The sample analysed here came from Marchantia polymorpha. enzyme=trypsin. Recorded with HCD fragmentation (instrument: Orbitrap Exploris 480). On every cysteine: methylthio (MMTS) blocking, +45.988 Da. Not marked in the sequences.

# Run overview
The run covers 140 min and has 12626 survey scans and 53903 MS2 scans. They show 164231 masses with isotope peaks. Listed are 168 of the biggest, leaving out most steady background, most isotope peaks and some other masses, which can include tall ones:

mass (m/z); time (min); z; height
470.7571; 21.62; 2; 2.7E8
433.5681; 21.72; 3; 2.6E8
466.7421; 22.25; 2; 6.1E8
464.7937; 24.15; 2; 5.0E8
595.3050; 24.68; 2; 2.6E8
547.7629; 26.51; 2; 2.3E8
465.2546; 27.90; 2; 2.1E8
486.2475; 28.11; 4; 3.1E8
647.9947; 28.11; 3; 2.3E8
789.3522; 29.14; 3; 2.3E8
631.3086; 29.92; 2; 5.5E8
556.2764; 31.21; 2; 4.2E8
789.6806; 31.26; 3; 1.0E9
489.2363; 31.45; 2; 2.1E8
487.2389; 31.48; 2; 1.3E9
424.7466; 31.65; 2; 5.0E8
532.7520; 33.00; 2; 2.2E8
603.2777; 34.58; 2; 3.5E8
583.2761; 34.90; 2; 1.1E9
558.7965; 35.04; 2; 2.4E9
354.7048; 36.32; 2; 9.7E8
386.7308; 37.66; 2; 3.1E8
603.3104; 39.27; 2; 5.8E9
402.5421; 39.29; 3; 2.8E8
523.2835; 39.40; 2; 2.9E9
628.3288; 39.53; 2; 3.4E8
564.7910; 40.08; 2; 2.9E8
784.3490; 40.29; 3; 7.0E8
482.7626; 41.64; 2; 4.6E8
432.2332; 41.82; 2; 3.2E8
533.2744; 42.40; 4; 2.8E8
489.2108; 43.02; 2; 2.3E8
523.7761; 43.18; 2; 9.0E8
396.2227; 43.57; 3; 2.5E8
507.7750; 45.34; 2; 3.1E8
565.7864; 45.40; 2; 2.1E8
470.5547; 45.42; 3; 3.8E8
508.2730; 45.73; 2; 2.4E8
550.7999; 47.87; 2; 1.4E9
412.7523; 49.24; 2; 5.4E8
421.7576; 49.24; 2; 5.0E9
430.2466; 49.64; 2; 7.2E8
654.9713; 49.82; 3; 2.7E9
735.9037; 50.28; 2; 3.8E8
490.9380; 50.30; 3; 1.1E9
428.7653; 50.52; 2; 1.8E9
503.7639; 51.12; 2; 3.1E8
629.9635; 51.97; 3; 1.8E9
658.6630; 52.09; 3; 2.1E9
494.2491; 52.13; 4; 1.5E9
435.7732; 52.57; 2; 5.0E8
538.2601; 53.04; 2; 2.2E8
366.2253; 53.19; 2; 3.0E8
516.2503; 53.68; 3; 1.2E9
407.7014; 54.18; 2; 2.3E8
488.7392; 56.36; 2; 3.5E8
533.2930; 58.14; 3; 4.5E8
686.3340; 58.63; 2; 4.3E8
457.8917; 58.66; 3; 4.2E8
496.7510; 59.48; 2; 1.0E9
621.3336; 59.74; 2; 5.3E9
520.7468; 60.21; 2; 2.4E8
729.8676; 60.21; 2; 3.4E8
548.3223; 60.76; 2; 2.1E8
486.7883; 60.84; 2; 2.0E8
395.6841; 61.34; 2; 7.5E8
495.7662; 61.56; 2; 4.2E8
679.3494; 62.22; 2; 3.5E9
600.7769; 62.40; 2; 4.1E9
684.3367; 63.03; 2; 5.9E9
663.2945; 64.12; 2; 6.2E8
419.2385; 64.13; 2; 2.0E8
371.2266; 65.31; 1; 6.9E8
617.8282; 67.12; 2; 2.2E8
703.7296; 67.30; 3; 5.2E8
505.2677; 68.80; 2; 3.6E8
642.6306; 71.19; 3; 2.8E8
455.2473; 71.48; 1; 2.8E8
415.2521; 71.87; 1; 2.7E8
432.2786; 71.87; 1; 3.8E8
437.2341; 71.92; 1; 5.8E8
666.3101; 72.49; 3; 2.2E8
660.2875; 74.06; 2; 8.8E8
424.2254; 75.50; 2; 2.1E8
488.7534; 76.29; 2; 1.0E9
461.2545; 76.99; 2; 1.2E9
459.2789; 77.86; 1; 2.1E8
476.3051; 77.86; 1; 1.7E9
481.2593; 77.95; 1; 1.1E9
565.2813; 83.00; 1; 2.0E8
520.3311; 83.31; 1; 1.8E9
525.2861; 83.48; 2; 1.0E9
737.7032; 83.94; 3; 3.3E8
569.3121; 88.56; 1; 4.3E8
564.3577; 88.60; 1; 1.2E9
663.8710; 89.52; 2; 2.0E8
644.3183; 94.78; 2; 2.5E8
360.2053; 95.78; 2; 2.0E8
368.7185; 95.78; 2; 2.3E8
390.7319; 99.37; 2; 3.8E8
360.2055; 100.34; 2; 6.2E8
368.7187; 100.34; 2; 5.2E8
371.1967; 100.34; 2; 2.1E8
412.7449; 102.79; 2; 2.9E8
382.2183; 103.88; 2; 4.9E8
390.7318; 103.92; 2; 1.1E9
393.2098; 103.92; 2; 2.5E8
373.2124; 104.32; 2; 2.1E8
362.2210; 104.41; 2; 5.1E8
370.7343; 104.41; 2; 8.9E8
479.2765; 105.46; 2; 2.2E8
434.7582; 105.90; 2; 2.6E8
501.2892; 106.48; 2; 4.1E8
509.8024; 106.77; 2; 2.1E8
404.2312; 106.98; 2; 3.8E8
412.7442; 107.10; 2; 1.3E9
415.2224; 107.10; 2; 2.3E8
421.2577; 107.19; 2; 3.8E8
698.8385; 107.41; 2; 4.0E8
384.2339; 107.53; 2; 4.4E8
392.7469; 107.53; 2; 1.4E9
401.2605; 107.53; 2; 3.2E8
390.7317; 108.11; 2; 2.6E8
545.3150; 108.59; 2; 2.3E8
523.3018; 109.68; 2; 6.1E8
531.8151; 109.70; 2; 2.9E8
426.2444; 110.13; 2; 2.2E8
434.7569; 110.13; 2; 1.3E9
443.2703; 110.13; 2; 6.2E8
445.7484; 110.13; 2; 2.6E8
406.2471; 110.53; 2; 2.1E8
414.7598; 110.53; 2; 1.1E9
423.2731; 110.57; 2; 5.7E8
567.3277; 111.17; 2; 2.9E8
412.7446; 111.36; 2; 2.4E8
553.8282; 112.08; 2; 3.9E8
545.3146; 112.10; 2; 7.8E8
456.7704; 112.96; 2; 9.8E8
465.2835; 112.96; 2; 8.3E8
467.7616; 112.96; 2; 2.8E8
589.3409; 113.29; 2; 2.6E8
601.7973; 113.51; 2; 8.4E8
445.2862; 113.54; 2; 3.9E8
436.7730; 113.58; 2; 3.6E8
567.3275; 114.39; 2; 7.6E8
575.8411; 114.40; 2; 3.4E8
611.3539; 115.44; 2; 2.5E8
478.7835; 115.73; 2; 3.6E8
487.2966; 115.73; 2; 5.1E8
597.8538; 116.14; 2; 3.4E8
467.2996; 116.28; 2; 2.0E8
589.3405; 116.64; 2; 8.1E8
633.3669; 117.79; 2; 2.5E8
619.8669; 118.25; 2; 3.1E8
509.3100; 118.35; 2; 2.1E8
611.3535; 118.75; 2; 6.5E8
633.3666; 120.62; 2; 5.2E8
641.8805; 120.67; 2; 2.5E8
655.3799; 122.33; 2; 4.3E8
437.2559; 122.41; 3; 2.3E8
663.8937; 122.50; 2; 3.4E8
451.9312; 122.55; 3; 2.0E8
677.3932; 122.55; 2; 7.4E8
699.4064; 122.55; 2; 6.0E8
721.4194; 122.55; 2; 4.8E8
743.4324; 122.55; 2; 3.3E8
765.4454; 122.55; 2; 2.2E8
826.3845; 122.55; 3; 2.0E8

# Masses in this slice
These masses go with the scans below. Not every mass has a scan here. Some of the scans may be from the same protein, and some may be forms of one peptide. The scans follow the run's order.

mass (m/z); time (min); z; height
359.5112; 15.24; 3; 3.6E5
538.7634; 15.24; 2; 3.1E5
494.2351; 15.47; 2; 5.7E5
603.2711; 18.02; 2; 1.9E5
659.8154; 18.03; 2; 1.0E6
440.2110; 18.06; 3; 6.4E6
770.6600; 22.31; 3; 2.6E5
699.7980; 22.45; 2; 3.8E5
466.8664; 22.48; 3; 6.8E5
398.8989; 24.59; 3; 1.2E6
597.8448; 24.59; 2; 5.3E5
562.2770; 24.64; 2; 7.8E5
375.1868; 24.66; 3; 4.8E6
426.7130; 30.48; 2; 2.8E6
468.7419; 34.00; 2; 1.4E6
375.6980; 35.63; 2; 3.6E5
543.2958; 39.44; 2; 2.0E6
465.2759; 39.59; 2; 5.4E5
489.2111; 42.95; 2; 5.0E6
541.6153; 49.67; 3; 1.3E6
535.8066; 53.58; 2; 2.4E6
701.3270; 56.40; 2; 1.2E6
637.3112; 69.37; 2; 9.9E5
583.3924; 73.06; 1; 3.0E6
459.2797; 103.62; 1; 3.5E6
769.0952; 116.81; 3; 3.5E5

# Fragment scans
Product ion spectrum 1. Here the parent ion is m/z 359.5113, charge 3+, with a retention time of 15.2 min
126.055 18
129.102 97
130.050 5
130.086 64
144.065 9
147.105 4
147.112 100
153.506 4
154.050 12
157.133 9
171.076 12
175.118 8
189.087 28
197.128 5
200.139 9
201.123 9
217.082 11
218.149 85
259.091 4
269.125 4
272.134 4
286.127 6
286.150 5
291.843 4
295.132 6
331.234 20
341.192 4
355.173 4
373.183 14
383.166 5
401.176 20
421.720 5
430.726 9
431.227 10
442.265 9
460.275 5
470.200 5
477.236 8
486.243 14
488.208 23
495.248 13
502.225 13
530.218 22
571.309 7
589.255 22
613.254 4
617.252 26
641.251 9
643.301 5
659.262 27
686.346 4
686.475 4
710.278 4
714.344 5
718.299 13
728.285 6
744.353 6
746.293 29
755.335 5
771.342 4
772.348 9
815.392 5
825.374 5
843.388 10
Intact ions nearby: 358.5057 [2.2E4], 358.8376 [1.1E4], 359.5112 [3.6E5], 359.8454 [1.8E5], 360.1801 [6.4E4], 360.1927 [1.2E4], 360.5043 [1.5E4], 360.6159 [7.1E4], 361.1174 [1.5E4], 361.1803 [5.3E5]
Peptide: SERDEEIAK
Posterior probability: 99%
Protein: MATH domain-containing protein (AXG93_4510s1050, A0A176WFE5)
Assigned peaks: 147.11 -> y1; 218.15 -> y2; 331.23 -> y3; 460.28 -> y4; 430.73 -> y7 2+; 495.25 -> y8 2+; 217.08 -> b2; 373.18 -> b3; 488.21 -> b4; 617.25 -> b5; 746.29 -> b6; 129.10 -> y1-H2O; 130.09 -> y1-NH3; 200.14 -> y2-H2O; 201.12 -> y2-NH3; 442.27 -> y4-H2O; 571.31 -> y5-H2O; 421.72 -> y7-H2O 2+; 486.24 -> y8-H2O 2+; 355.17 -> b3-H2O; 470.20 -> b4-H2O; 728.29 -> b6-H2O; 189.09 -> a2; 589.26 -> a5; 718.30 -> a6; 259.09 -> internal EE; 272.13 -> internal RD; 286.15 -> internal ER; 383.17 -> internal ERD-H2O; 401.18 -> internal ERD; 530.22 -> internal ERDE; 431.23 -> y7 2+ isotope

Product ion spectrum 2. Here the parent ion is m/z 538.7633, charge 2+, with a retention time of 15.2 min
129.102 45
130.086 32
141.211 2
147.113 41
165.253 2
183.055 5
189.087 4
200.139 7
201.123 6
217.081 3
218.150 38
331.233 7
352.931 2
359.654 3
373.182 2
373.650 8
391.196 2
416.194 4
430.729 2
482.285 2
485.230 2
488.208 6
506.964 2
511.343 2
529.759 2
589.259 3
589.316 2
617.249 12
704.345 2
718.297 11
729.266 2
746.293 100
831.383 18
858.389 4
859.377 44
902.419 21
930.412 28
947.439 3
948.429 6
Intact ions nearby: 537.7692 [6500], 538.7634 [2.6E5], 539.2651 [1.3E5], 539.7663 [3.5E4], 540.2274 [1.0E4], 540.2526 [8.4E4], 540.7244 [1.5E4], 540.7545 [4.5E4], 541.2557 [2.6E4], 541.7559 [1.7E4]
Same neutral mass as scan 1, at another charge and at about the same time. Recurring here: scan 1's b3, b4, b5, b6, y1, y2, y3 and y7 2+.
Peptide: SERDEEIAK
Posterior probability: 99%
Protein: MATH domain-containing protein (AXG93_4510s1050, A0A176WFE5)
Assigned peaks: 147.11 -> y1; 218.15 -> y2; 331.23 -> y3; 589.32 -> y5; 704.35 -> y6; 430.73 -> y7 2+; 217.08 -> b2; 373.18 -> b3; 488.21 -> b4; 617.25 -> b5; 746.29 -> b6; 373.65 -> b6 2+; 859.38 -> b7; 930.41 -> b8; 129.10 -> y1-H2O; 130.09 -> y1-NH3; 200.14 -> y2-H2O; 201.12 -> y2-NH3; 729.27 -> b6-NH3; 189.09 -> a2; 589.26 -> a5; 718.30 -> a6; 831.38 -> a7; 902.42 -> a8; 529.76 -> p-H2O 2+

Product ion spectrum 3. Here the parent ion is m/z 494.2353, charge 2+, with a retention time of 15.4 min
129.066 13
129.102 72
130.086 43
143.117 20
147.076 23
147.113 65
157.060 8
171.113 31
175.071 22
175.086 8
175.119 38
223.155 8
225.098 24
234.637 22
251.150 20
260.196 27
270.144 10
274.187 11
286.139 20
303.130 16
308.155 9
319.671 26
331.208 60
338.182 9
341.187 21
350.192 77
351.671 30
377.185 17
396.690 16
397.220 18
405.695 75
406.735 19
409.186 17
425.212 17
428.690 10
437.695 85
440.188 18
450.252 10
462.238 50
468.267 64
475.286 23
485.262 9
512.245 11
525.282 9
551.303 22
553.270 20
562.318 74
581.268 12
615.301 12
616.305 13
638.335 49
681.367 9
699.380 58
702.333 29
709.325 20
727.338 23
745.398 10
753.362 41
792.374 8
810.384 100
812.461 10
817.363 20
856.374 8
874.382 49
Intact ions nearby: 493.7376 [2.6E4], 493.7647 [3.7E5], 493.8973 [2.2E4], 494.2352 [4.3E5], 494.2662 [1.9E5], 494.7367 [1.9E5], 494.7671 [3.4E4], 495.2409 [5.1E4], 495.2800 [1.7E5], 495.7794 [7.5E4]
Peptide: LGDSM(ox)HGVR
Posterior probability: 99%
Protein: Transducin/WD40 repeat-like superfamily protein (Mp_6g18150, A0AAF6BT99)
Assigned peaks: 175.12 -> y1; 274.19 -> y2; 331.21 -> y3; 468.27 -> y4; 234.64 -> y4 2+; 615.30 -> y5; 308.16 -> y5 2+; 702.33 -> y6; 351.67 -> y6 2+; 817.36 -> y7; 409.19 -> y7 2+; 874.38 -> y8; 437.70 -> y8 2+; 171.11 -> b2; 286.14 -> b3; 551.30 -> y5-CH4SO; 638.34 -> y6-CH4SO; 319.67 -> y6-CH4SO 2+; 753.36 -> y7-CH4SO; 377.19 -> y7-CH4SO 2+; 810.38 -> y8-CH4SO; 856.37 -> y8-H2O; 405.70 -> y8-CH4SO 2+; 428.69 -> y8-H2O 2+; 143.12 -> a2; 462.24 -> p-CH4SO 2+

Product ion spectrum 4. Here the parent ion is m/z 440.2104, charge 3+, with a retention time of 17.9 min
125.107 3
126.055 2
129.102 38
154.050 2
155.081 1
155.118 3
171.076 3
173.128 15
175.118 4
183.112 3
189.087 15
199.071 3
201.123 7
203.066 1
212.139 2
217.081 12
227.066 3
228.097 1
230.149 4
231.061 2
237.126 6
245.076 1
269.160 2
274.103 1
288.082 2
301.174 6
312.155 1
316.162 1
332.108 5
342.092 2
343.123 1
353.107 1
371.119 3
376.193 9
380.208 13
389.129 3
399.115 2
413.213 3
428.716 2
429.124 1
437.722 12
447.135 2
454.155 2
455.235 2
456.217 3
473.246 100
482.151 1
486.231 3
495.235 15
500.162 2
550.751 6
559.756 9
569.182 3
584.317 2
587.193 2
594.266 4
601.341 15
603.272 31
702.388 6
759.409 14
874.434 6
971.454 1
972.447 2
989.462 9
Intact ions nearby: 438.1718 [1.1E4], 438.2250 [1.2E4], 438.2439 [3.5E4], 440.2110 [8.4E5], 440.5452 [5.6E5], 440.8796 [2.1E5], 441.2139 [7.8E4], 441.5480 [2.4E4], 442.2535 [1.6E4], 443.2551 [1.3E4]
Peptide: LSEDDGTKPGSGR
Posterior probability: 99%
Protein: Transducin/WD40 repeat-like superfamily protein (Mp_6g18150, A0AAF6BT99)
Assigned peaks: 175.12 -> y1; 376.19 -> y4; 473.25 -> y5; 237.13 -> y5 2+; 601.34 -> y6; 301.17 -> y6 2+; 702.39 -> y7; 759.41 -> y8; 380.21 -> y8 2+; 874.43 -> y9; 437.72 -> y9 2+; 989.46 -> y10; 495.24 -> y10 2+; 559.76 -> y11 2+; 603.27 -> y12 2+; 201.12 -> b2; 455.24 -> y5-H2O; 456.22 -> y5-NH3; 584.32 -> y6-NH3; 428.72 -> y9-H2O 2+; 971.45 -> y10-H2O; 486.23 -> y10-H2O 2+; 550.75 -> y11-H2O 2+; 594.27 -> y12-H2O 2+; 183.11 -> b2-H2O; 312.16 -> b3-H2O; 173.13 -> a2; 155.08 -> internal PG; 189.09 -> internal SE-CO; 199.07 -> internal SE-H2O; 203.07 -> internal DD-CO; 212.14 -> internal TK-H2O; 217.08 -> internal SE; 227.07 -> internal ED-H2O; 230.15 -> internal TK; 231.06 -> internal DD; 245.08 -> internal ED; 274.10 -> internal DGT; 288.08 -> internal DDG; 332.11 -> internal SED; 389.13 -> internal DDGT; 447.14 -> internal SEDD

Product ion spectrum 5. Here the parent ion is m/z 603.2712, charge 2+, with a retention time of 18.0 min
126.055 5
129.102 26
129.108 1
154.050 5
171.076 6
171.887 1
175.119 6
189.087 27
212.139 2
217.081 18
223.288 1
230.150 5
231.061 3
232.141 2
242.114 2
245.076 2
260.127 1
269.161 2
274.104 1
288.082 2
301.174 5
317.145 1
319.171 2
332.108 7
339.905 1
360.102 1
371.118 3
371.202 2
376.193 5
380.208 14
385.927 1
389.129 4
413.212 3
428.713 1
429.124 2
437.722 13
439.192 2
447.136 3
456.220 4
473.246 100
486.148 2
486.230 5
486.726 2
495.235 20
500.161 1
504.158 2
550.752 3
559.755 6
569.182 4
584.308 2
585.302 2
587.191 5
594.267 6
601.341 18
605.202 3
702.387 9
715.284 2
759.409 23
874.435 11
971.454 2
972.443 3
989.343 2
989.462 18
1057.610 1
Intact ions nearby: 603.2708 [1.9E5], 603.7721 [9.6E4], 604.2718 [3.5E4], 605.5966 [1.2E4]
Relative to scan 4, the neutral mass is about 113.08 Da lighter. Shared peaks include scan 4's y7, y8, y8 2+, y9, y9 2+, y10, y10 2+ and y11 2+.
Peptide: SEDDGTKPGSGR
Posterior probability: 99%
Protein: Transducin/WD40 repeat-like superfamily protein (Mp_6g18150, A0AAF6BT99)
Assigned peaks: 175.12 -> y1; 232.14 -> y2; 319.17 -> y3; 376.19 -> y4; 473.25 -> y5; 601.34 -> y6; 301.17 -> y6 2+; 702.39 -> y7; 759.41 -> y8; 380.21 -> y8 2+; 874.44 -> y9; 437.72 -> y9 2+; 989.46 -> y10; 495.24 -> y10 2+; 559.76 -> y11 2+; 217.08 -> b2; 332.11 -> b3; 447.14 -> b4; 504.16 -> b5; 605.20 -> b6; 456.22 -> y5-NH3; 584.31 -> y6-NH3; 371.20 -> y8-H2O 2+; 428.71 -> y9-H2O 2+; 971.45 -> y10-H2O; 972.44 -> y10-NH3; 486.23 -> y10-H2O 2+; 486.73 -> y10-NH3 2+; 550.75 -> y11-H2O 2+; 429.12 -> b4-H2O; 486.15 -> b5-H2O; 587.19 -> b6-H2O; 715.28 -> b7-H2O; 189.09 -> a2; 594.27 -> p-H2O 2+; 212.14 -> internal TK-H2O; 230.15 -> internal TK; 231.06 -> internal DD; 242.11 -> internal PGS; 245.08 -> internal ED; 274.10 -> internal DGT; 288.08 -> internal DDG; 360.10 -> internal EDD; 389.13 -> internal DDGT

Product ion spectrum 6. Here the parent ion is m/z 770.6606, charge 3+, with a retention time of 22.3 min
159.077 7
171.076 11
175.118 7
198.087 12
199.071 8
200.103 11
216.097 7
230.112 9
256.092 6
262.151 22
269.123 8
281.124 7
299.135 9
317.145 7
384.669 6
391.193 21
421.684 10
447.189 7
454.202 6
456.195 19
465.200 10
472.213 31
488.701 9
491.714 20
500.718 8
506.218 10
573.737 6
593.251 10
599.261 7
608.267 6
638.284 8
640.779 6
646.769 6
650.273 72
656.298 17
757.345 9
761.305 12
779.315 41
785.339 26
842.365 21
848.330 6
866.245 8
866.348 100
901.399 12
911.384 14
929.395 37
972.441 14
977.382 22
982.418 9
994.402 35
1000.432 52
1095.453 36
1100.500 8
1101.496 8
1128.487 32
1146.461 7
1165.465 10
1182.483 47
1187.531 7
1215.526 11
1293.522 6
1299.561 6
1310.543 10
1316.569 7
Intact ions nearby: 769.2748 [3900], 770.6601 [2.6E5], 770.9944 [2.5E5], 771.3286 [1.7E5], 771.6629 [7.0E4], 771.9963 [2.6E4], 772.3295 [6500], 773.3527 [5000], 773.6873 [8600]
Peptide: ERGEPSEGSAQSTQSEGSDESR
Posterior probability: 99%
Protein: Endopeptidase Clp (AXG93_1793s1010, A0A176WHW8)
Assigned peaks: 175.12 -> y1; 262.15 -> y2; 391.19 -> y3; 506.22 -> y4; 593.25 -> y5; 650.27 -> y6; 779.32 -> y7; 866.35 -> y8; 994.40 -> y9; 1095.45 -> y10; 1182.48 -> y11; 1310.54 -> y12; 472.21 -> b4; 656.30 -> b6; 785.34 -> b7; 842.37 -> b8; 421.68 -> b8 2+; 929.40 -> b9; 465.20 -> b9 2+; 1000.43 -> b10; 500.72 -> b10 2+; 1128.49 -> b11; 1215.53 -> b12; 608.27 -> b12 2+; 1316.57 -> b13; 761.31 -> y7-H2O; 848.33 -> y8-H2O; 977.38 -> y9-NH3; 488.70 -> y9-H2O 2+; 1165.47 -> y11-NH3; 1293.52 -> y12-NH3; 646.77 -> y12-H2O 2+; 269.12 -> b2-NH3; 454.20 -> b4-H2O; 638.28 -> b6-H2O; 911.38 -> b9-H2O; 456.20 -> b9-H2O 2+; 982.42 -> b10-H2O; 491.71 -> b10-H2O 2+; 599.26 -> b12-H2O 2+; 757.35 -> a7; 901.40 -> a9; 972.44 -> a10; 1100.50 -> a11; 1187.53 -> a12; 159.08 -> internal SA; 198.09 -> internal QS-H2O; 200.10 -> internal AQ; 216.10 -> internal QS; 230.11 -> internal TQ; 299.14 -> internal QST-H2O; 317.15 -> internal QST; 1101.50 -> a11 isotope

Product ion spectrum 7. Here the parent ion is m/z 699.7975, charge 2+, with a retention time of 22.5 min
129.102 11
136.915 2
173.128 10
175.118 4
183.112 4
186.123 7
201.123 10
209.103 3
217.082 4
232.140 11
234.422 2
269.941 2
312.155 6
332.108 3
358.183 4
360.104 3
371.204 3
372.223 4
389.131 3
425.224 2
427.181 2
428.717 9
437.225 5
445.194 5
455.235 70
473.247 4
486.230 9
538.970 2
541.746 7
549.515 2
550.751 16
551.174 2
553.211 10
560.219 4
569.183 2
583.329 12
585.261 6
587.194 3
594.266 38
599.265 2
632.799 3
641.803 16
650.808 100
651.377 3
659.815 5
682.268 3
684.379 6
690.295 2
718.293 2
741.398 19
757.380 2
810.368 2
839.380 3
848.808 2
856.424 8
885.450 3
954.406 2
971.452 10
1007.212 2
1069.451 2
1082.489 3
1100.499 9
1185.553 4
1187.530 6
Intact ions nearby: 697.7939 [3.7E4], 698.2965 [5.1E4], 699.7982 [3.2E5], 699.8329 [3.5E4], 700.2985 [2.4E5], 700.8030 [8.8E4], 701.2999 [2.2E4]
Compared with scan 4, the neutral mass is about 79.97 Da heavier. Shared peaks include scan 4's b2 and y1. Shifted by that mass: that scan's y5 to 553.21, y8 to 839.38, y9 to 954.41.
Peptide: LSEDDGTKPGS(ph)GR
Posterior probability: 98%
Protein: Transducin/WD40 repeat-like superfamily protein (Mp_6g18150, A0AAF6BT99)
Assigned peaks: 175.12 -> y1; 232.14 -> y2; 553.21 -> y5; 839.38 -> y8; 954.41 -> y9; 201.12 -> b2; 445.19 -> b4; 560.22 -> b5; 718.29 -> b7; 358.18 -> y4-H3PO4; 455.24 -> y5-H3PO4; 583.33 -> y6-H3PO4; 684.38 -> y7-H3PO4; 741.40 -> y8-H3PO4; 371.20 -> y8-H3PO4 2+; 856.42 -> y9-H3PO4; 428.72 -> y9-H3PO4 2+; 971.45 -> y10-H3PO4; 486.23 -> y10-H3PO4 2+; 1100.50 -> y11-H3PO4; 550.75 -> y11-H3PO4 2+; 1187.53 -> y12-H3PO4; 594.27 -> y12-H3PO4 2+; 183.11 -> b2-H2O; 312.16 -> b3-H2O; 427.18 -> b4-H2O; 173.13 -> a2; 690.30 -> a7; 650.81 -> p-H3PO4 2+; 217.08 -> internal SE; 332.11 -> internal SED; 360.10 -> internal EDD; 389.13 -> internal DDGT

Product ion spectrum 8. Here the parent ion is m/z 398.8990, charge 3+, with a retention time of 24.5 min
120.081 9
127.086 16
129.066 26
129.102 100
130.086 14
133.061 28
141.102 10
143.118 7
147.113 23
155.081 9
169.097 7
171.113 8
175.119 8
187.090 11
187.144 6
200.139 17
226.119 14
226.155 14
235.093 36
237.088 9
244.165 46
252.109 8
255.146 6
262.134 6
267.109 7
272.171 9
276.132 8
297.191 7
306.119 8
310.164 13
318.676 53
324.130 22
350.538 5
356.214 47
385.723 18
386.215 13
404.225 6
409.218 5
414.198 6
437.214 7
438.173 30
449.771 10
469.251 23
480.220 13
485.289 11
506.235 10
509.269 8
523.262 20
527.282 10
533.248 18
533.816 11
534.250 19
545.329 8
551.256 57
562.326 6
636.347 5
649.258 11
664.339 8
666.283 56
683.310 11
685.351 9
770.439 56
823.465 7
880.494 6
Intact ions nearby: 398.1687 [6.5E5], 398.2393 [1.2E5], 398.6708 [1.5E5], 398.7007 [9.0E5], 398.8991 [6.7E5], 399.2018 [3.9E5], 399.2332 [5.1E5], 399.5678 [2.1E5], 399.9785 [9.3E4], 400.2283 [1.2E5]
Peptide: AGPAKPQSTLPK
Posterior probability: 99%
Protein: Transducin/WD40 repeat-like superfamily protein (Mp_6g18150, A0AAF6BT99)
Assigned peaks: 147.11 -> y1; 244.17 -> y2; 545.33 -> y5; 770.44 -> y7; 385.72 -> y7 2+; 449.77 -> y8 2+; 485.29 -> y9 2+; 533.82 -> y10 2+; 356.21 -> y10 3+; 562.33 -> y11 2+; 129.07 -> b2; 226.12 -> b3; 129.10 -> y1-H2O; 130.09 -> y1-NH3; 226.16 -> y2-H2O; 297.19 -> internal PAK; 414.20 -> internal PQST; 527.28 -> internal PQSTL

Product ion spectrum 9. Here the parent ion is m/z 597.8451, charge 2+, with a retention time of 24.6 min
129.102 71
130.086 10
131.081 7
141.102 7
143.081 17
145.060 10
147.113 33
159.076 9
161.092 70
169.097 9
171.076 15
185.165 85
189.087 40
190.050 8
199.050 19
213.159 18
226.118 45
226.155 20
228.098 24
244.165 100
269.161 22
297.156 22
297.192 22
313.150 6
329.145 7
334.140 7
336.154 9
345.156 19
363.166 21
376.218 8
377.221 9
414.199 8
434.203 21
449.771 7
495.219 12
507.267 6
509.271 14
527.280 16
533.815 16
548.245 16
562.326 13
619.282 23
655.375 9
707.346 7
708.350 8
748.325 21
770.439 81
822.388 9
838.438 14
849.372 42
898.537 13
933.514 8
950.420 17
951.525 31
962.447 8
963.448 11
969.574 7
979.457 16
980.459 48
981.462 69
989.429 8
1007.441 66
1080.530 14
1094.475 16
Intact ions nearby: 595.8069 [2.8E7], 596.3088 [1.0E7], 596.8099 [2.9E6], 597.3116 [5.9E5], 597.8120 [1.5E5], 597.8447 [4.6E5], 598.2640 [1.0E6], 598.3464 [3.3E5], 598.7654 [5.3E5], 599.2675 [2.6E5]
The same neutral mass as scan 8, in a different charge state and at about the same time. The peaks in common include that scan's b3, y1, y2, y7, y8 2+, y10 2+ and y11 2+.
Peptide: AGPAKPQSTLPK
Posterior probability: 99%
Protein: Transducin/WD40 repeat-like superfamily protein (Mp_6g18150, A0AAF6BT99)
Assigned peaks: 147.11 -> y1; 244.17 -> y2; 770.44 -> y7; 898.54 -> y8; 449.77 -> y8 2+; 969.57 -> y9; 533.82 -> y10 2+; 562.33 -> y11 2+; 226.12 -> b3; 297.16 -> b4; 838.44 -> b9; 951.53 -> b10; 129.10 -> y1-H2O; 130.09 -> y1-NH3; 226.16 -> y2-H2O; 655.38 -> y6-H2O; 933.51 -> b10-H2O; 269.16 -> a4; 297.19 -> internal PAK; 313.15 -> internal PQS; 414.20 -> internal PQST; 527.28 -> internal PQSTL

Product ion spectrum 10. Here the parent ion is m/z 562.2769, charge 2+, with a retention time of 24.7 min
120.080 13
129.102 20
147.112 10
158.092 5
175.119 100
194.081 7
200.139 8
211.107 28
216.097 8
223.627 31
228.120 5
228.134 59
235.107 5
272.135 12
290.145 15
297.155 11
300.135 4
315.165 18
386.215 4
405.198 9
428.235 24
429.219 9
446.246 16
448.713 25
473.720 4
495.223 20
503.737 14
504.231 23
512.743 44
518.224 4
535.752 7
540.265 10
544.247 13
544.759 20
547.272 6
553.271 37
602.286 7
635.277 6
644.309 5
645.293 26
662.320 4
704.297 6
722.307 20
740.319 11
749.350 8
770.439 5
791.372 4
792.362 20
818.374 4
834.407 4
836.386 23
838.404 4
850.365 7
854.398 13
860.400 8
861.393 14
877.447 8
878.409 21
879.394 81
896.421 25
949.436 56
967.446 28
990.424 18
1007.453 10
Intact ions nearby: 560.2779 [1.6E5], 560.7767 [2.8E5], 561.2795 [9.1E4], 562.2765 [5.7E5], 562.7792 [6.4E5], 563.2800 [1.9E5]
Peptide: VQSFTDRDR
Posterior probability: 99%
Protein: Endopeptidase Clp (AXG93_1793s1010, A0A176WHW8)
Assigned peaks: 175.12 -> y1; 290.15 -> y2; 446.25 -> y3; 662.32 -> y5; 405.20 -> y6 2+; 896.42 -> y7; 448.71 -> y7 2+; 512.74 -> y8 2+; 228.13 -> b2; 315.17 -> b3; 834.41 -> b7; 949.44 -> b8; 158.09 -> y1-NH3; 272.14 -> y2-H2O; 428.24 -> y3-H2O; 429.22 -> y3-NH3; 544.25 -> y4-NH3; 644.31 -> y5-H2O; 645.29 -> y5-NH3; 791.37 -> y6-H2O; 792.36 -> y6-NH3; 878.41 -> y7-H2O; 879.39 -> y7-NH3; 1007.45 -> y8-NH3; 503.74 -> y8-H2O 2+; 504.23 -> y8-NH3 2+; 211.11 -> b2-NH3; 297.16 -> b3-H2O; 200.14 -> a2; 553.27 -> p-H2O 2+; 216.10 -> internal QS; 235.11 -> internal SF; 120.08 -> imm F

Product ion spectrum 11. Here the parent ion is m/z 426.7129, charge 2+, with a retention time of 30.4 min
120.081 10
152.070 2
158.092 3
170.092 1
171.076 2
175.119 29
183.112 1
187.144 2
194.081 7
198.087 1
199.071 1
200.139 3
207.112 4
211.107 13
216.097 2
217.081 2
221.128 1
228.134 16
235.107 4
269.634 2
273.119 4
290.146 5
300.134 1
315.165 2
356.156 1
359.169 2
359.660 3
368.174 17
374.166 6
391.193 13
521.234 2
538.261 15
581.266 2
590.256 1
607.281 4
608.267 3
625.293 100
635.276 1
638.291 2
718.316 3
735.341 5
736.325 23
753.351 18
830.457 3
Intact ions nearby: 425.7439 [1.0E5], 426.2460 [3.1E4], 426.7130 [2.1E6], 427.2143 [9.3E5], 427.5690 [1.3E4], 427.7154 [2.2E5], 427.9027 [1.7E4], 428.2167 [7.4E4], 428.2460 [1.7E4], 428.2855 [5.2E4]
Against scan 10, the neutral mass is about 271.13 Da lighter. The peaks in common include scan 10's b2, b3, y1 and y2. Moved by the same mass, divided by the ion's charge: scan 10's y5 to 391.19 (y3 here), y6 2+ to 269.63 (y4 2+ here), y7 to 625.29 (y5 here).
Peptide: VQSFTDR
Posterior probability: 99%
Protein: Endopeptidase Clp (AXG93_1793s1010, A0A176WHW8)
Assigned peaks: 175.12 -> y1; 290.15 -> y2; 391.19 -> y3; 538.26 -> y4; 269.63 -> y4 2+; 625.29 -> y5; 753.35 -> y6; 228.13 -> b2; 315.17 -> b3; 158.09 -> y1-NH3; 273.12 -> y2-NH3; 374.17 -> y3-NH3; 521.23 -> y4-NH3; 607.28 -> y5-H2O; 608.27 -> y5-NH3; 735.34 -> y6-H2O; 736.33 -> y6-NH3; 368.17 -> y6-H2O 2+; 211.11 -> b2-NH3; 200.14 -> a2; 198.09 -> internal QS-H2O; 199.07 -> internal TD-H2O; 207.11 -> internal SF-CO; 216.10 -> internal QS; 217.08 -> internal TD; 235.11 -> internal SF; 120.08 -> imm F

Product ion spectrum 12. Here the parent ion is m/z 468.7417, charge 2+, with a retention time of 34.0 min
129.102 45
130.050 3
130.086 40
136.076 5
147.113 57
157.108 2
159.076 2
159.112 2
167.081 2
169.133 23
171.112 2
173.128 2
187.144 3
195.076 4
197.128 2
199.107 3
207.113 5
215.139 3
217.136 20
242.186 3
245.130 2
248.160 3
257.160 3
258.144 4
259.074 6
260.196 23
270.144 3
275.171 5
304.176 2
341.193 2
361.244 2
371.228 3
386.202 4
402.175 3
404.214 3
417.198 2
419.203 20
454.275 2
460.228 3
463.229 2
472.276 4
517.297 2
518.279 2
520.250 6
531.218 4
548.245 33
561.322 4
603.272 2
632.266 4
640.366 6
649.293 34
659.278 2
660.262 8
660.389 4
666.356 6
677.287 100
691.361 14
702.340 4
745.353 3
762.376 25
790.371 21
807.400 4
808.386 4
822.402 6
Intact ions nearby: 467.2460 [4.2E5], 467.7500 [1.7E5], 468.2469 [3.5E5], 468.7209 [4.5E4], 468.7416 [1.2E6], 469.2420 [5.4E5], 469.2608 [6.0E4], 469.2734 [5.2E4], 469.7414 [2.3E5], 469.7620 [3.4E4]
Peptide: RFDEELK
Posterior probability: 99%
Protein: MATH domain-containing protein (AXG93_4510s1050, A0A176WFE5)
Assigned peaks: 147.11 -> y1; 260.20 -> y2; 518.28 -> y4; 304.18 -> b2; 419.20 -> b3; 548.25 -> b4; 677.29 -> b5; 790.37 -> b6; 129.10 -> y1-H2O; 130.09 -> y1-NH3; 242.19 -> y2-H2O; 371.23 -> y3-H2O; 402.18 -> b3-NH3; 531.22 -> b4-NH3; 659.28 -> b5-H2O; 660.26 -> b5-NH3; 520.25 -> a4; 649.29 -> a5; 762.38 -> a6; 460.23 -> p-NH3 2+

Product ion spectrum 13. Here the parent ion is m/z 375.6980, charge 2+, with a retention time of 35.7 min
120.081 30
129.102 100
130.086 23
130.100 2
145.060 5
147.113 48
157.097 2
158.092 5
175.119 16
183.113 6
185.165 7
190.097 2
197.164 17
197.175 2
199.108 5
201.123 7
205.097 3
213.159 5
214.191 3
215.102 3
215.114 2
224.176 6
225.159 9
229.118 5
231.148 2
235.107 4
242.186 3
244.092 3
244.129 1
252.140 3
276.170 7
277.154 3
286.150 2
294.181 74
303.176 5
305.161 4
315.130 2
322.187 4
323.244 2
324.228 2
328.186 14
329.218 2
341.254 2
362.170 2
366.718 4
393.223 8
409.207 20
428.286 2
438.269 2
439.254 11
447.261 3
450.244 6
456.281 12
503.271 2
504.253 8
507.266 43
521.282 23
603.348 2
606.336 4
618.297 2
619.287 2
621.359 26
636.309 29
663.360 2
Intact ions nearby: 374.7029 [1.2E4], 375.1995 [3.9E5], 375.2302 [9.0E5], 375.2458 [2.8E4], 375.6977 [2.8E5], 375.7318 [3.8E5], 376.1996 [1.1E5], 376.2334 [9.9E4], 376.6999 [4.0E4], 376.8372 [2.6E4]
Peptide: SGVGFAGR
Posterior probability: 99%
Protein: Uncharacterized protein (AXG93_1550s1140, A0A176WQ12)
Assigned peaks: 175.12 -> y1; 303.18 -> y3; 450.24 -> y4; 507.27 -> y5; 606.34 -> y6; 663.36 -> y7; 145.06 -> b2; 244.13 -> b3; 158.09 -> y1-NH3; 215.11 -> y2-NH3; 286.15 -> y3-NH3; 120.08 -> imm F

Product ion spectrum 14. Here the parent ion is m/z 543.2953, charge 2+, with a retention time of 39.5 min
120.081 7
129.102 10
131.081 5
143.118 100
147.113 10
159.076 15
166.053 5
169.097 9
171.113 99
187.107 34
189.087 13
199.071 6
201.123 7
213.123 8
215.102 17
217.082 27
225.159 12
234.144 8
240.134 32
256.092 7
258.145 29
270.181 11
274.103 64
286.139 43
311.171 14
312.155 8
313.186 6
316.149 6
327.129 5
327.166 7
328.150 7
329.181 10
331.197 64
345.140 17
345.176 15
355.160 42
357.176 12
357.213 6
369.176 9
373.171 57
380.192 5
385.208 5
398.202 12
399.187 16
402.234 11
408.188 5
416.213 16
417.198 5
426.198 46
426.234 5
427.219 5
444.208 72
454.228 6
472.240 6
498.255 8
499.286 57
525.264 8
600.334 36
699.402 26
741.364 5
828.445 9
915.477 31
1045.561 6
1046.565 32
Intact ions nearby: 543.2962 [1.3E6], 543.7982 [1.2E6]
Peptide: GLSEVTPAPSK
Posterior probability: 99%
Protein: MATH domain-containing protein (AXG93_4510s1050, A0A176WFE5)
Assigned peaks: 147.11 -> y1; 234.14 -> y2; 331.20 -> y3; 402.23 -> y4; 499.29 -> y5; 600.33 -> y6; 699.40 -> y7; 828.45 -> y8; 915.48 -> y9; 171.11 -> b2; 258.15 -> b3; 129.10 -> y1-H2O; 313.19 -> y3-H2O; 385.21 -> y4-NH3; 240.13 -> b3-H2O; 369.18 -> b4-H2O; 143.12 -> a2; 169.10 -> internal PA; 189.09 -> internal SE-CO; 199.07 -> internal SE-H2O; 201.12 -> internal LS; 217.08 -> internal SE; 316.15 -> internal SEV; 417.20 -> internal SEVT; 427.22 -> internal EVTP

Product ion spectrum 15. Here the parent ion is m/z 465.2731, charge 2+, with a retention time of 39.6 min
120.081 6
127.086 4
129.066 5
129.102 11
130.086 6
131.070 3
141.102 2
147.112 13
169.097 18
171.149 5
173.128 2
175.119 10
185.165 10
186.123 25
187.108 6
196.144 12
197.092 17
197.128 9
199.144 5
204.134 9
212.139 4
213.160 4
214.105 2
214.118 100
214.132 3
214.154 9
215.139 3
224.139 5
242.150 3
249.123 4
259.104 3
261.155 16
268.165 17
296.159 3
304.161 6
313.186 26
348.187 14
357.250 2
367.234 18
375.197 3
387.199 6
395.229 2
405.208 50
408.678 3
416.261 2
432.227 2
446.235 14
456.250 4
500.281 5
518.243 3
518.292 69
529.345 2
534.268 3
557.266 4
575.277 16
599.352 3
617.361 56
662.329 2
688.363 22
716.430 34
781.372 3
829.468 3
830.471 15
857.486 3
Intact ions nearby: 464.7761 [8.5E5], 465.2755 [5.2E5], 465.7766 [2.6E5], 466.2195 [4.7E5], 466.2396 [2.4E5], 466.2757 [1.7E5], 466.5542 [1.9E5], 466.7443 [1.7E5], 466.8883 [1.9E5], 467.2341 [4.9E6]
Peptide: VNVVIGSGGK
Posterior probability: 99%
Protein: Endopeptidase Clp (AXG93_1793s1010, A0A176WHW8)
Assigned peaks: 147.11 -> y1; 204.13 -> y2; 261.16 -> y3; 348.19 -> y4; 405.21 -> y5; 518.29 -> y6; 617.36 -> y7; 716.43 -> y8; 830.47 -> y9; 214.12 -> b2; 313.19 -> b3; 129.10 -> y1-H2O; 130.09 -> y1-NH3; 187.11 -> y2-NH3; 387.20 -> y5-H2O; 500.28 -> y6-H2O; 599.35 -> y7-H2O; 197.09 -> b2-NH3; 296.16 -> b3-NH3; 395.23 -> b4-NH3; 186.12 -> a2; 171.15 -> internal VV-CO; 185.17 -> internal VI-CO; 199.14 -> internal VV; 213.16 -> internal VI; 259.10 -> internal GSGG

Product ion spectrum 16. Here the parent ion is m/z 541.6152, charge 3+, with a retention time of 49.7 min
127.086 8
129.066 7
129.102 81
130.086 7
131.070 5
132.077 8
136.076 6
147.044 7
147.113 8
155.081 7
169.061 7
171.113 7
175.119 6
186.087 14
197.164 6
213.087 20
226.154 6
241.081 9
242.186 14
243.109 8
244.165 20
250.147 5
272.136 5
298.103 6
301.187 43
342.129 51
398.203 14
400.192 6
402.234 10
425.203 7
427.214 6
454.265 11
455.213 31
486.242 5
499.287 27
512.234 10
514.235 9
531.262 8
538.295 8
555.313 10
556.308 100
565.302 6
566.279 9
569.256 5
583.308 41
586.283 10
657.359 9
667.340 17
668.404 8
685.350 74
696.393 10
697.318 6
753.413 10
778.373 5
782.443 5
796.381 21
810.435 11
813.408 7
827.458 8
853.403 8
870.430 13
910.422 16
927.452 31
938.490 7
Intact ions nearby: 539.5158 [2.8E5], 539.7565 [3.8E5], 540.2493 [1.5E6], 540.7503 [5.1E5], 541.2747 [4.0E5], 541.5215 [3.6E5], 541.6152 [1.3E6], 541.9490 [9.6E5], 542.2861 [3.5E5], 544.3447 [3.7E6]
Peptide: KLPDELGGQEGPTGPK
Posterior probability: 99%
Protein: Vacuolar protein sorting-associated protein 62 (AXG93_1104s1160, A0A176WL82)
Assigned peaks: 147.11 -> y1; 244.17 -> y2; 301.19 -> y3; 402.23 -> y4; 499.29 -> y5; 250.15 -> y5 2+; 556.31 -> y6; 685.35 -> y7; 813.41 -> y8; 870.43 -> y9; 927.45 -> y10; 242.19 -> b2; 454.27 -> b4; 583.31 -> b5; 696.39 -> b6; 753.41 -> b7; 810.44 -> b8; 938.49 -> b9; 129.10 -> y1-H2O; 130.09 -> y1-NH3; 226.15 -> y2-H2O; 538.30 -> y6-H2O; 667.34 -> y7-H2O; 796.38 -> y8-NH3; 398.20 -> y8-H2O 2+; 853.40 -> y9-NH3; 910.42 -> y10-NH3; 565.30 -> b5-H2O; 566.28 -> b5-NH3; 555.31 -> a5; 782.44 -> a8; 127.09 -> internal GP-CO; 155.08 -> internal GP; 171.11 -> internal LG; 186.09 -> internal GQ; 213.09 -> internal PD; 243.11 -> internal GGQ; 342.13 -> internal PDE; 455.21 -> internal LPDE; 512.23 -> internal PDELG; 569.26 -> internal PDELGG

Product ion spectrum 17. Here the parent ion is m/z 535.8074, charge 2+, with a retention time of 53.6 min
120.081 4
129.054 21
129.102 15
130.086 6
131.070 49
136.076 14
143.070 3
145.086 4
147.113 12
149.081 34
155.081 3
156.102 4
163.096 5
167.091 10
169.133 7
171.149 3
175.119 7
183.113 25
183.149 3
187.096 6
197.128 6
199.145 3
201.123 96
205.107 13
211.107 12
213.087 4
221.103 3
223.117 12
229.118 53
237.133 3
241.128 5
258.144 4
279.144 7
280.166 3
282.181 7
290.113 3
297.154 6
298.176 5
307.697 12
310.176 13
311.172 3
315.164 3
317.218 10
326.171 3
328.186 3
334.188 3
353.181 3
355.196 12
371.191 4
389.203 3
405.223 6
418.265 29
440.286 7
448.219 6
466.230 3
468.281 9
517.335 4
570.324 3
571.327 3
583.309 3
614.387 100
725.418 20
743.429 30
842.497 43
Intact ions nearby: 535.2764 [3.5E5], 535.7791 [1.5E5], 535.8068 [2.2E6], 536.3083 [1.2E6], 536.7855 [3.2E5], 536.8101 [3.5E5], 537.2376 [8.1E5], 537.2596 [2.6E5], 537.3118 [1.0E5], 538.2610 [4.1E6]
Peptide: EVVEPVTGIK
Posterior probability: 99%
Protein: Chalcone-flavonone isomerase family protein (AXG93_815s1250, A0A176W1H7)
Assigned peaks: 147.11 -> y1; 317.22 -> y3; 418.27 -> y4; 517.34 -> y5; 614.39 -> y6; 307.70 -> y6 2+; 743.43 -> y7; 842.50 -> y8; 229.12 -> b2; 328.19 -> b3; 129.10 -> y1-H2O; 130.09 -> y1-NH3; 725.42 -> y7-H2O; 211.11 -> b2-H2O; 310.18 -> b3-H2O; 201.12 -> a2; 169.13 -> internal PV-CO; 171.15 -> internal VV-CO; 197.13 -> internal PV; 199.15 -> internal VV; 258.14 -> internal VTG; 280.17 -> internal PVT-H2O; 298.18 -> internal PVT; 326.17 -> internal VEP; 355.20 -> internal PVTG; 468.28 -> internal PVTGI

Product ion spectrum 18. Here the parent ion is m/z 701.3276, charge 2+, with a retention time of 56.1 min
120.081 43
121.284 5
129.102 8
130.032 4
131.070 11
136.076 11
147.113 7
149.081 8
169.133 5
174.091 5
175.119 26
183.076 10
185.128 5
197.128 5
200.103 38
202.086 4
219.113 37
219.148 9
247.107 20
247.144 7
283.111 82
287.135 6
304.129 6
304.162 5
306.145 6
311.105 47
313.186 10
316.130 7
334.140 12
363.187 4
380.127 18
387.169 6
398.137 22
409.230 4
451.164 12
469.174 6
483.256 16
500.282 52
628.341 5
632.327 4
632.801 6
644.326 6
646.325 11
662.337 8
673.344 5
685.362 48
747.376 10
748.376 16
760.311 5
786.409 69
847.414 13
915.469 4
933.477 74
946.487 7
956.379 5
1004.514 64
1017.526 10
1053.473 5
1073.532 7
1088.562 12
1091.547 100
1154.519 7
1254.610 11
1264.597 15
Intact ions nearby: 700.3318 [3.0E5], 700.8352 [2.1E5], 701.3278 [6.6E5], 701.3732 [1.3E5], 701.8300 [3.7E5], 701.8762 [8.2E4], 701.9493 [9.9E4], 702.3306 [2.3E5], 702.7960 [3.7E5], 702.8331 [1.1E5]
Peptide: M(ox)YSAFTGQPVER
Posterior probability: 99%
Protein: Endopeptidase Clp (AXG93_1793s1010, A0A176WHW8)
Assigned peaks: 175.12 -> y1; 304.16 -> y2; 500.28 -> y4; 628.34 -> y5; 685.36 -> y6; 786.41 -> y7; 933.48 -> y8; 1004.51 -> y9; 1091.55 -> y10; 1254.61 -> y11; 311.11 -> b2; 398.14 -> b3; 469.17 -> b4; 287.14 -> y2-NH3; 483.26 -> y4-NH3; 915.47 -> y8-H2O; 1073.53 -> y10-H2O; 247.11 -> b2-CH4SO; 334.14 -> b3-CH4SO; 380.13 -> b3-H2O; 451.16 -> b4-H2O; 283.11 -> a2; 169.13 -> internal PV-CO; 197.13 -> internal PV; 219.11 -> internal AF; 306.15 -> internal SAF; 120.08 -> imm F; 136.08 -> imm Y

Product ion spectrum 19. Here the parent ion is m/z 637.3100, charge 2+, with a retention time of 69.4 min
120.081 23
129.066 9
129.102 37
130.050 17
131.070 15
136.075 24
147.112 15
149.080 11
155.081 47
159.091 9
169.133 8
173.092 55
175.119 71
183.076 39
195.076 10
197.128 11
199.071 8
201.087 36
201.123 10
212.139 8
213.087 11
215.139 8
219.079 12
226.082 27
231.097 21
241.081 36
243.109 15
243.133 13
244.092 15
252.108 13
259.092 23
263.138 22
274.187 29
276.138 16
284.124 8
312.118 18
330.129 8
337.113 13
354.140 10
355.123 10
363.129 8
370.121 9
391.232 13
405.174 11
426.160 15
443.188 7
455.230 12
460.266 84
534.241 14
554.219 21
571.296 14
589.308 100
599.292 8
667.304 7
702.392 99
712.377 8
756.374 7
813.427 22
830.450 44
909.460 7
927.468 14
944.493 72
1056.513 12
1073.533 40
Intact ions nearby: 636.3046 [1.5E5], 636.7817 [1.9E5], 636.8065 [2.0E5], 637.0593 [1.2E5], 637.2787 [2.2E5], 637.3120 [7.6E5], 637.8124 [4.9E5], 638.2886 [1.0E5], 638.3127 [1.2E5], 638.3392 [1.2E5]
Peptide: EAENQLEWVR
Posterior probability: 99%
Protein: MATH domain-containing protein (AXG93_4510s1050, A0A176WFE5)
Assigned peaks: 175.12 -> y1; 274.19 -> y2; 460.27 -> y3; 589.31 -> y4; 702.39 -> y5; 830.45 -> y6; 944.49 -> y7; 1073.53 -> y8; 201.09 -> b2; 330.13 -> b3; 571.30 -> y4-H2O; 813.43 -> y6-NH3; 927.47 -> y7-NH3; 1056.51 -> y8-NH3; 183.08 -> b2-H2O; 312.12 -> b3-H2O; 426.16 -> b4-H2O; 554.22 -> b5-H2O; 667.30 -> b6-H2O; 173.09 -> a2; 215.14 -> internal LE-CO; 226.08 -> internal EN-H2O; 243.11 -> internal NQ; 243.13 -> internal LE; 244.09 -> internal EN; 443.19 -> internal AENQ; 159.09 -> imm W

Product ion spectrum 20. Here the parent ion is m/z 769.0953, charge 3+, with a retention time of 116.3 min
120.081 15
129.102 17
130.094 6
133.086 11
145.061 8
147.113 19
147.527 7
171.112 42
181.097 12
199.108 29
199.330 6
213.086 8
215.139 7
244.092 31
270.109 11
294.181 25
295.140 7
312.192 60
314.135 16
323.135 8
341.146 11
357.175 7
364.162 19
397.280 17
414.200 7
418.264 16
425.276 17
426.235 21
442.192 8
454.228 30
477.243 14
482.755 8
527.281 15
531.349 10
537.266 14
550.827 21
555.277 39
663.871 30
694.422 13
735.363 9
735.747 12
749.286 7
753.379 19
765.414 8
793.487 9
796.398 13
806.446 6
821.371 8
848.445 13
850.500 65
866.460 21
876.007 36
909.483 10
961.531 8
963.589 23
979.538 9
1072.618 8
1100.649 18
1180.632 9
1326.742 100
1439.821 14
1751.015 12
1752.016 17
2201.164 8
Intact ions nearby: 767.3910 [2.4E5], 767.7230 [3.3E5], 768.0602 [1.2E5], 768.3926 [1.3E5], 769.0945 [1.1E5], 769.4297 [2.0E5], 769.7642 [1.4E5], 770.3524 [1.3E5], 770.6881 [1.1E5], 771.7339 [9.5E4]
Peptide: TPN(deam)GAIPTIIPEHIGVYLGTLK
Posterior probability: 95%
Protein: Transducin/WD40 repeat-like superfamily protein (Mp_6g18150, A0AAF6BT99)
Assigned peaks: 147.11 -> y1; 418.26 -> y4; 531.35 -> y5; 694.42 -> y6; 793.49 -> y7; 850.50 -> y8; 963.59 -> y9; 1100.65 -> y10; 550.83 -> y10 2+; 1326.74 -> y12; 663.87 -> y12 2+; 1439.82 -> y13; 1751.02 -> y16; 876.01 -> y16 2+; 199.11 -> b2; 314.14 -> b3; 442.19 -> b5; 555.28 -> b6; 753.38 -> b8; 866.46 -> b9; 979.54 -> b10; 806.45 -> b16 2+; 129.10 -> y1-H2O; 181.10 -> b2-H2O; 537.27 -> b6-H2O; 735.36 -> b8-H2O; 848.45 -> b9-H2O; 961.53 -> b10-H2O; 171.11 -> a2; 414.20 -> a5; 527.28 -> a6; 213.09 -> internal PN(deam); 215.14 -> internal TI; 244.09 -> internal N(deam)GA; 270.11 -> internal PN(deam)G; 294.18 -> internal IPT-H2O; 312.19 -> internal IPT; 341.15 -> internal PN(deam)GA; 357.18 -> internal N(deam)GAI; 364.16 -> internal PEH; 425.28 -> internal IPTI; 454.23 -> internal PN(deam)GAI; 477.24 -> internal IPEH; 1752.02 -> y16 isotope

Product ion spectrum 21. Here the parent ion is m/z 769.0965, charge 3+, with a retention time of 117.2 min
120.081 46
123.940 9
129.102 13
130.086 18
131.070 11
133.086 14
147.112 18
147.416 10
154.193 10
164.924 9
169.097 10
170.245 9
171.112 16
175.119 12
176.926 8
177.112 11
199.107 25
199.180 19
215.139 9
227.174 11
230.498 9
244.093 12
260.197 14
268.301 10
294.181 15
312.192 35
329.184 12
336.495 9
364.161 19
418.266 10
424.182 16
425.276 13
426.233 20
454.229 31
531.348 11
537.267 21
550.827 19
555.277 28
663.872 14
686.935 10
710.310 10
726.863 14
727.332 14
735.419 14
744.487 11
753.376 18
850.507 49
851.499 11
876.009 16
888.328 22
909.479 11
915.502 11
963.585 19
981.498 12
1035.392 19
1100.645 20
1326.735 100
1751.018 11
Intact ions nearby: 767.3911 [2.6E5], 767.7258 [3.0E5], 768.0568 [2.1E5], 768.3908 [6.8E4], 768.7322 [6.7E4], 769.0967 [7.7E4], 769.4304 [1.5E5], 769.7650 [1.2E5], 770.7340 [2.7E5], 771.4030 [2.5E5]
Same precursor as scan 20. The peaks in common include that scan's y8, y9, y10, y10 2+, y12, y12 2+, y16 and y16 2+.
Peptide: TPN(deam)GAIPTIIPEHIGVYLGTLK
Posterior probability: 90%
Protein: Transducin/WD40 repeat-like superfamily protein (Mp_6g18150, A0AAF6BT99)
Assigned peaks: 147.11 -> y1; 260.20 -> y2; 418.27 -> y4; 531.35 -> y5; 850.51 -> y8; 963.59 -> y9; 1100.65 -> y10; 550.83 -> y10 2+; 1326.74 -> y12; 663.87 -> y12 2+; 1751.02 -> y16; 876.01 -> y16 2+; 735.42 -> y21 3+; 199.11 -> b2; 555.28 -> b6; 753.38 -> b8; 129.10 -> y1-H2O; 130.09 -> y1-NH3; 424.18 -> b5-H2O; 537.27 -> b6-H2O; 171.11 -> a2; 199.18 -> internal II-CO; 215.14 -> internal TI; 227.17 -> internal II; 244.09 -> internal N(deam)GA; 294.18 -> internal IPT-H2O; 312.19 -> internal IPT; 364.16 -> internal PEH; 425.28 -> internal IPTI; 454.23 -> internal PN(deam)GAI

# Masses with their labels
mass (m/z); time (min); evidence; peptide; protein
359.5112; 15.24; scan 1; SERDEEIAK; MATH domain-containing protein (A0A176WFE5)
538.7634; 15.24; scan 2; SERDEEIAK; MATH domain-containing protein (A0A176WFE5)
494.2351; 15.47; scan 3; LGDSM(ox)HGVR; Transducin/WD40 repeat-like superfamily protein (A0AAF6BT99)
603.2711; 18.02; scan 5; SEDDGTKPGSGR; Transducin/WD40 repeat-like superfamily protein (A0AAF6BT99)
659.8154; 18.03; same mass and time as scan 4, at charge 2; LSEDDGTKPGSGR; Transducin/WD40 repeat-like superfamily protein (A0AAF6BT99)
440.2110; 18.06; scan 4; LSEDDGTKPGSGR; Transducin/WD40 repeat-like superfamily protein (A0AAF6BT99)
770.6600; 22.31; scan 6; ERGEPSEGSAQSTQSEGSDESR; Endopeptidase Clp (A0A176WHW8)
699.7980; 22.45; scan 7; LSEDDGTKPGS(ph)GR; Transducin/WD40 repeat-like superfamily protein (A0AAF6BT99)
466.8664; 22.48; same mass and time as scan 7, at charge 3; LSEDDGTKPGS(ph)GR; Transducin/WD40 repeat-like superfamily protein (A0AAF6BT99)
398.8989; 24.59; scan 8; AGPAKPQSTLPK; Transducin/WD40 repeat-like superfamily protein (A0AAF6BT99)
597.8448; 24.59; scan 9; AGPAKPQSTLPK; Transducin/WD40 repeat-like superfamily protein (A0AAF6BT99)
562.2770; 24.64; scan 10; VQSFTDRDR; Endopeptidase Clp (A0A176WHW8)
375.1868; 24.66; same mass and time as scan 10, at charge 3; VQSFTDRDR; Endopeptidase Clp (A0A176WHW8)
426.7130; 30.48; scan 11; VQSFTDR; Endopeptidase Clp (A0A176WHW8)
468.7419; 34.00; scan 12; RFDEELK; MATH domain-containing protein (A0A176WFE5)
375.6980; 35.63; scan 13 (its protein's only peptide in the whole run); SGVGFAGR; Uncharacterized protein (A0A176WQ12) (rests on one peptide)
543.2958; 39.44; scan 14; GLSEVTPAPSK; MATH domain-containing protein (A0A176WFE5)
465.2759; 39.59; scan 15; VNVVIGSGGK; Endopeptidase Clp (A0A176WHW8)
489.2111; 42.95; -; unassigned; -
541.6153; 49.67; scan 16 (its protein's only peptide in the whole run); KLPDELGGQEGPTGPK; Vacuolar protein sorting-associated protein 62 (A0A176WL82) (rests on one peptide)
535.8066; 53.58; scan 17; EVVEPVTGIK; Chalcone-flavonone isomerase family protein (A0A176W1H7)
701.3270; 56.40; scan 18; M(ox)YSAFTGQPVER; Endopeptidase Clp (A0A176WHW8)
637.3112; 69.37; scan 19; EAENQLEWVR; MATH domain-containing protein (A0A176WFE5)
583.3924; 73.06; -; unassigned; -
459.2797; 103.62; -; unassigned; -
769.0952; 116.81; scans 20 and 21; TPN(deam)GAIPTIIPEHIGVYLGTLK; Transducin/WD40 repeat-like superfamily protein (A0AAF6BT99)

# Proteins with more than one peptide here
- Scans 1, 2, 12, 14 and 19: 4 peptides of MATH domain-containing protein (AXG93_4510s1050, A0A176WFE5). These scans cover residues 843-853, 1425-1443 and 1496-1502 of its 1679 residues.
- Scans 3, 4, 5, 7, 8, 9, 20 and 21: 5 peptides of Transducin/WD40 repeat-like superfamily protein (Mp_6g18150, A0AAF6BT99). These scans cover residues 1147-1168, 1213-1225, 1301-1309 and 1497-1508 of its 1736 residues.
- Scans 6, 10, 11, 15 and 18: 5 peptides of Endopeptidase Clp (AXG93_1793s1010, A0A176WHW8). These scans cover residues 257-277, 1139-1148 and 1276-1297 of its 1311 residues.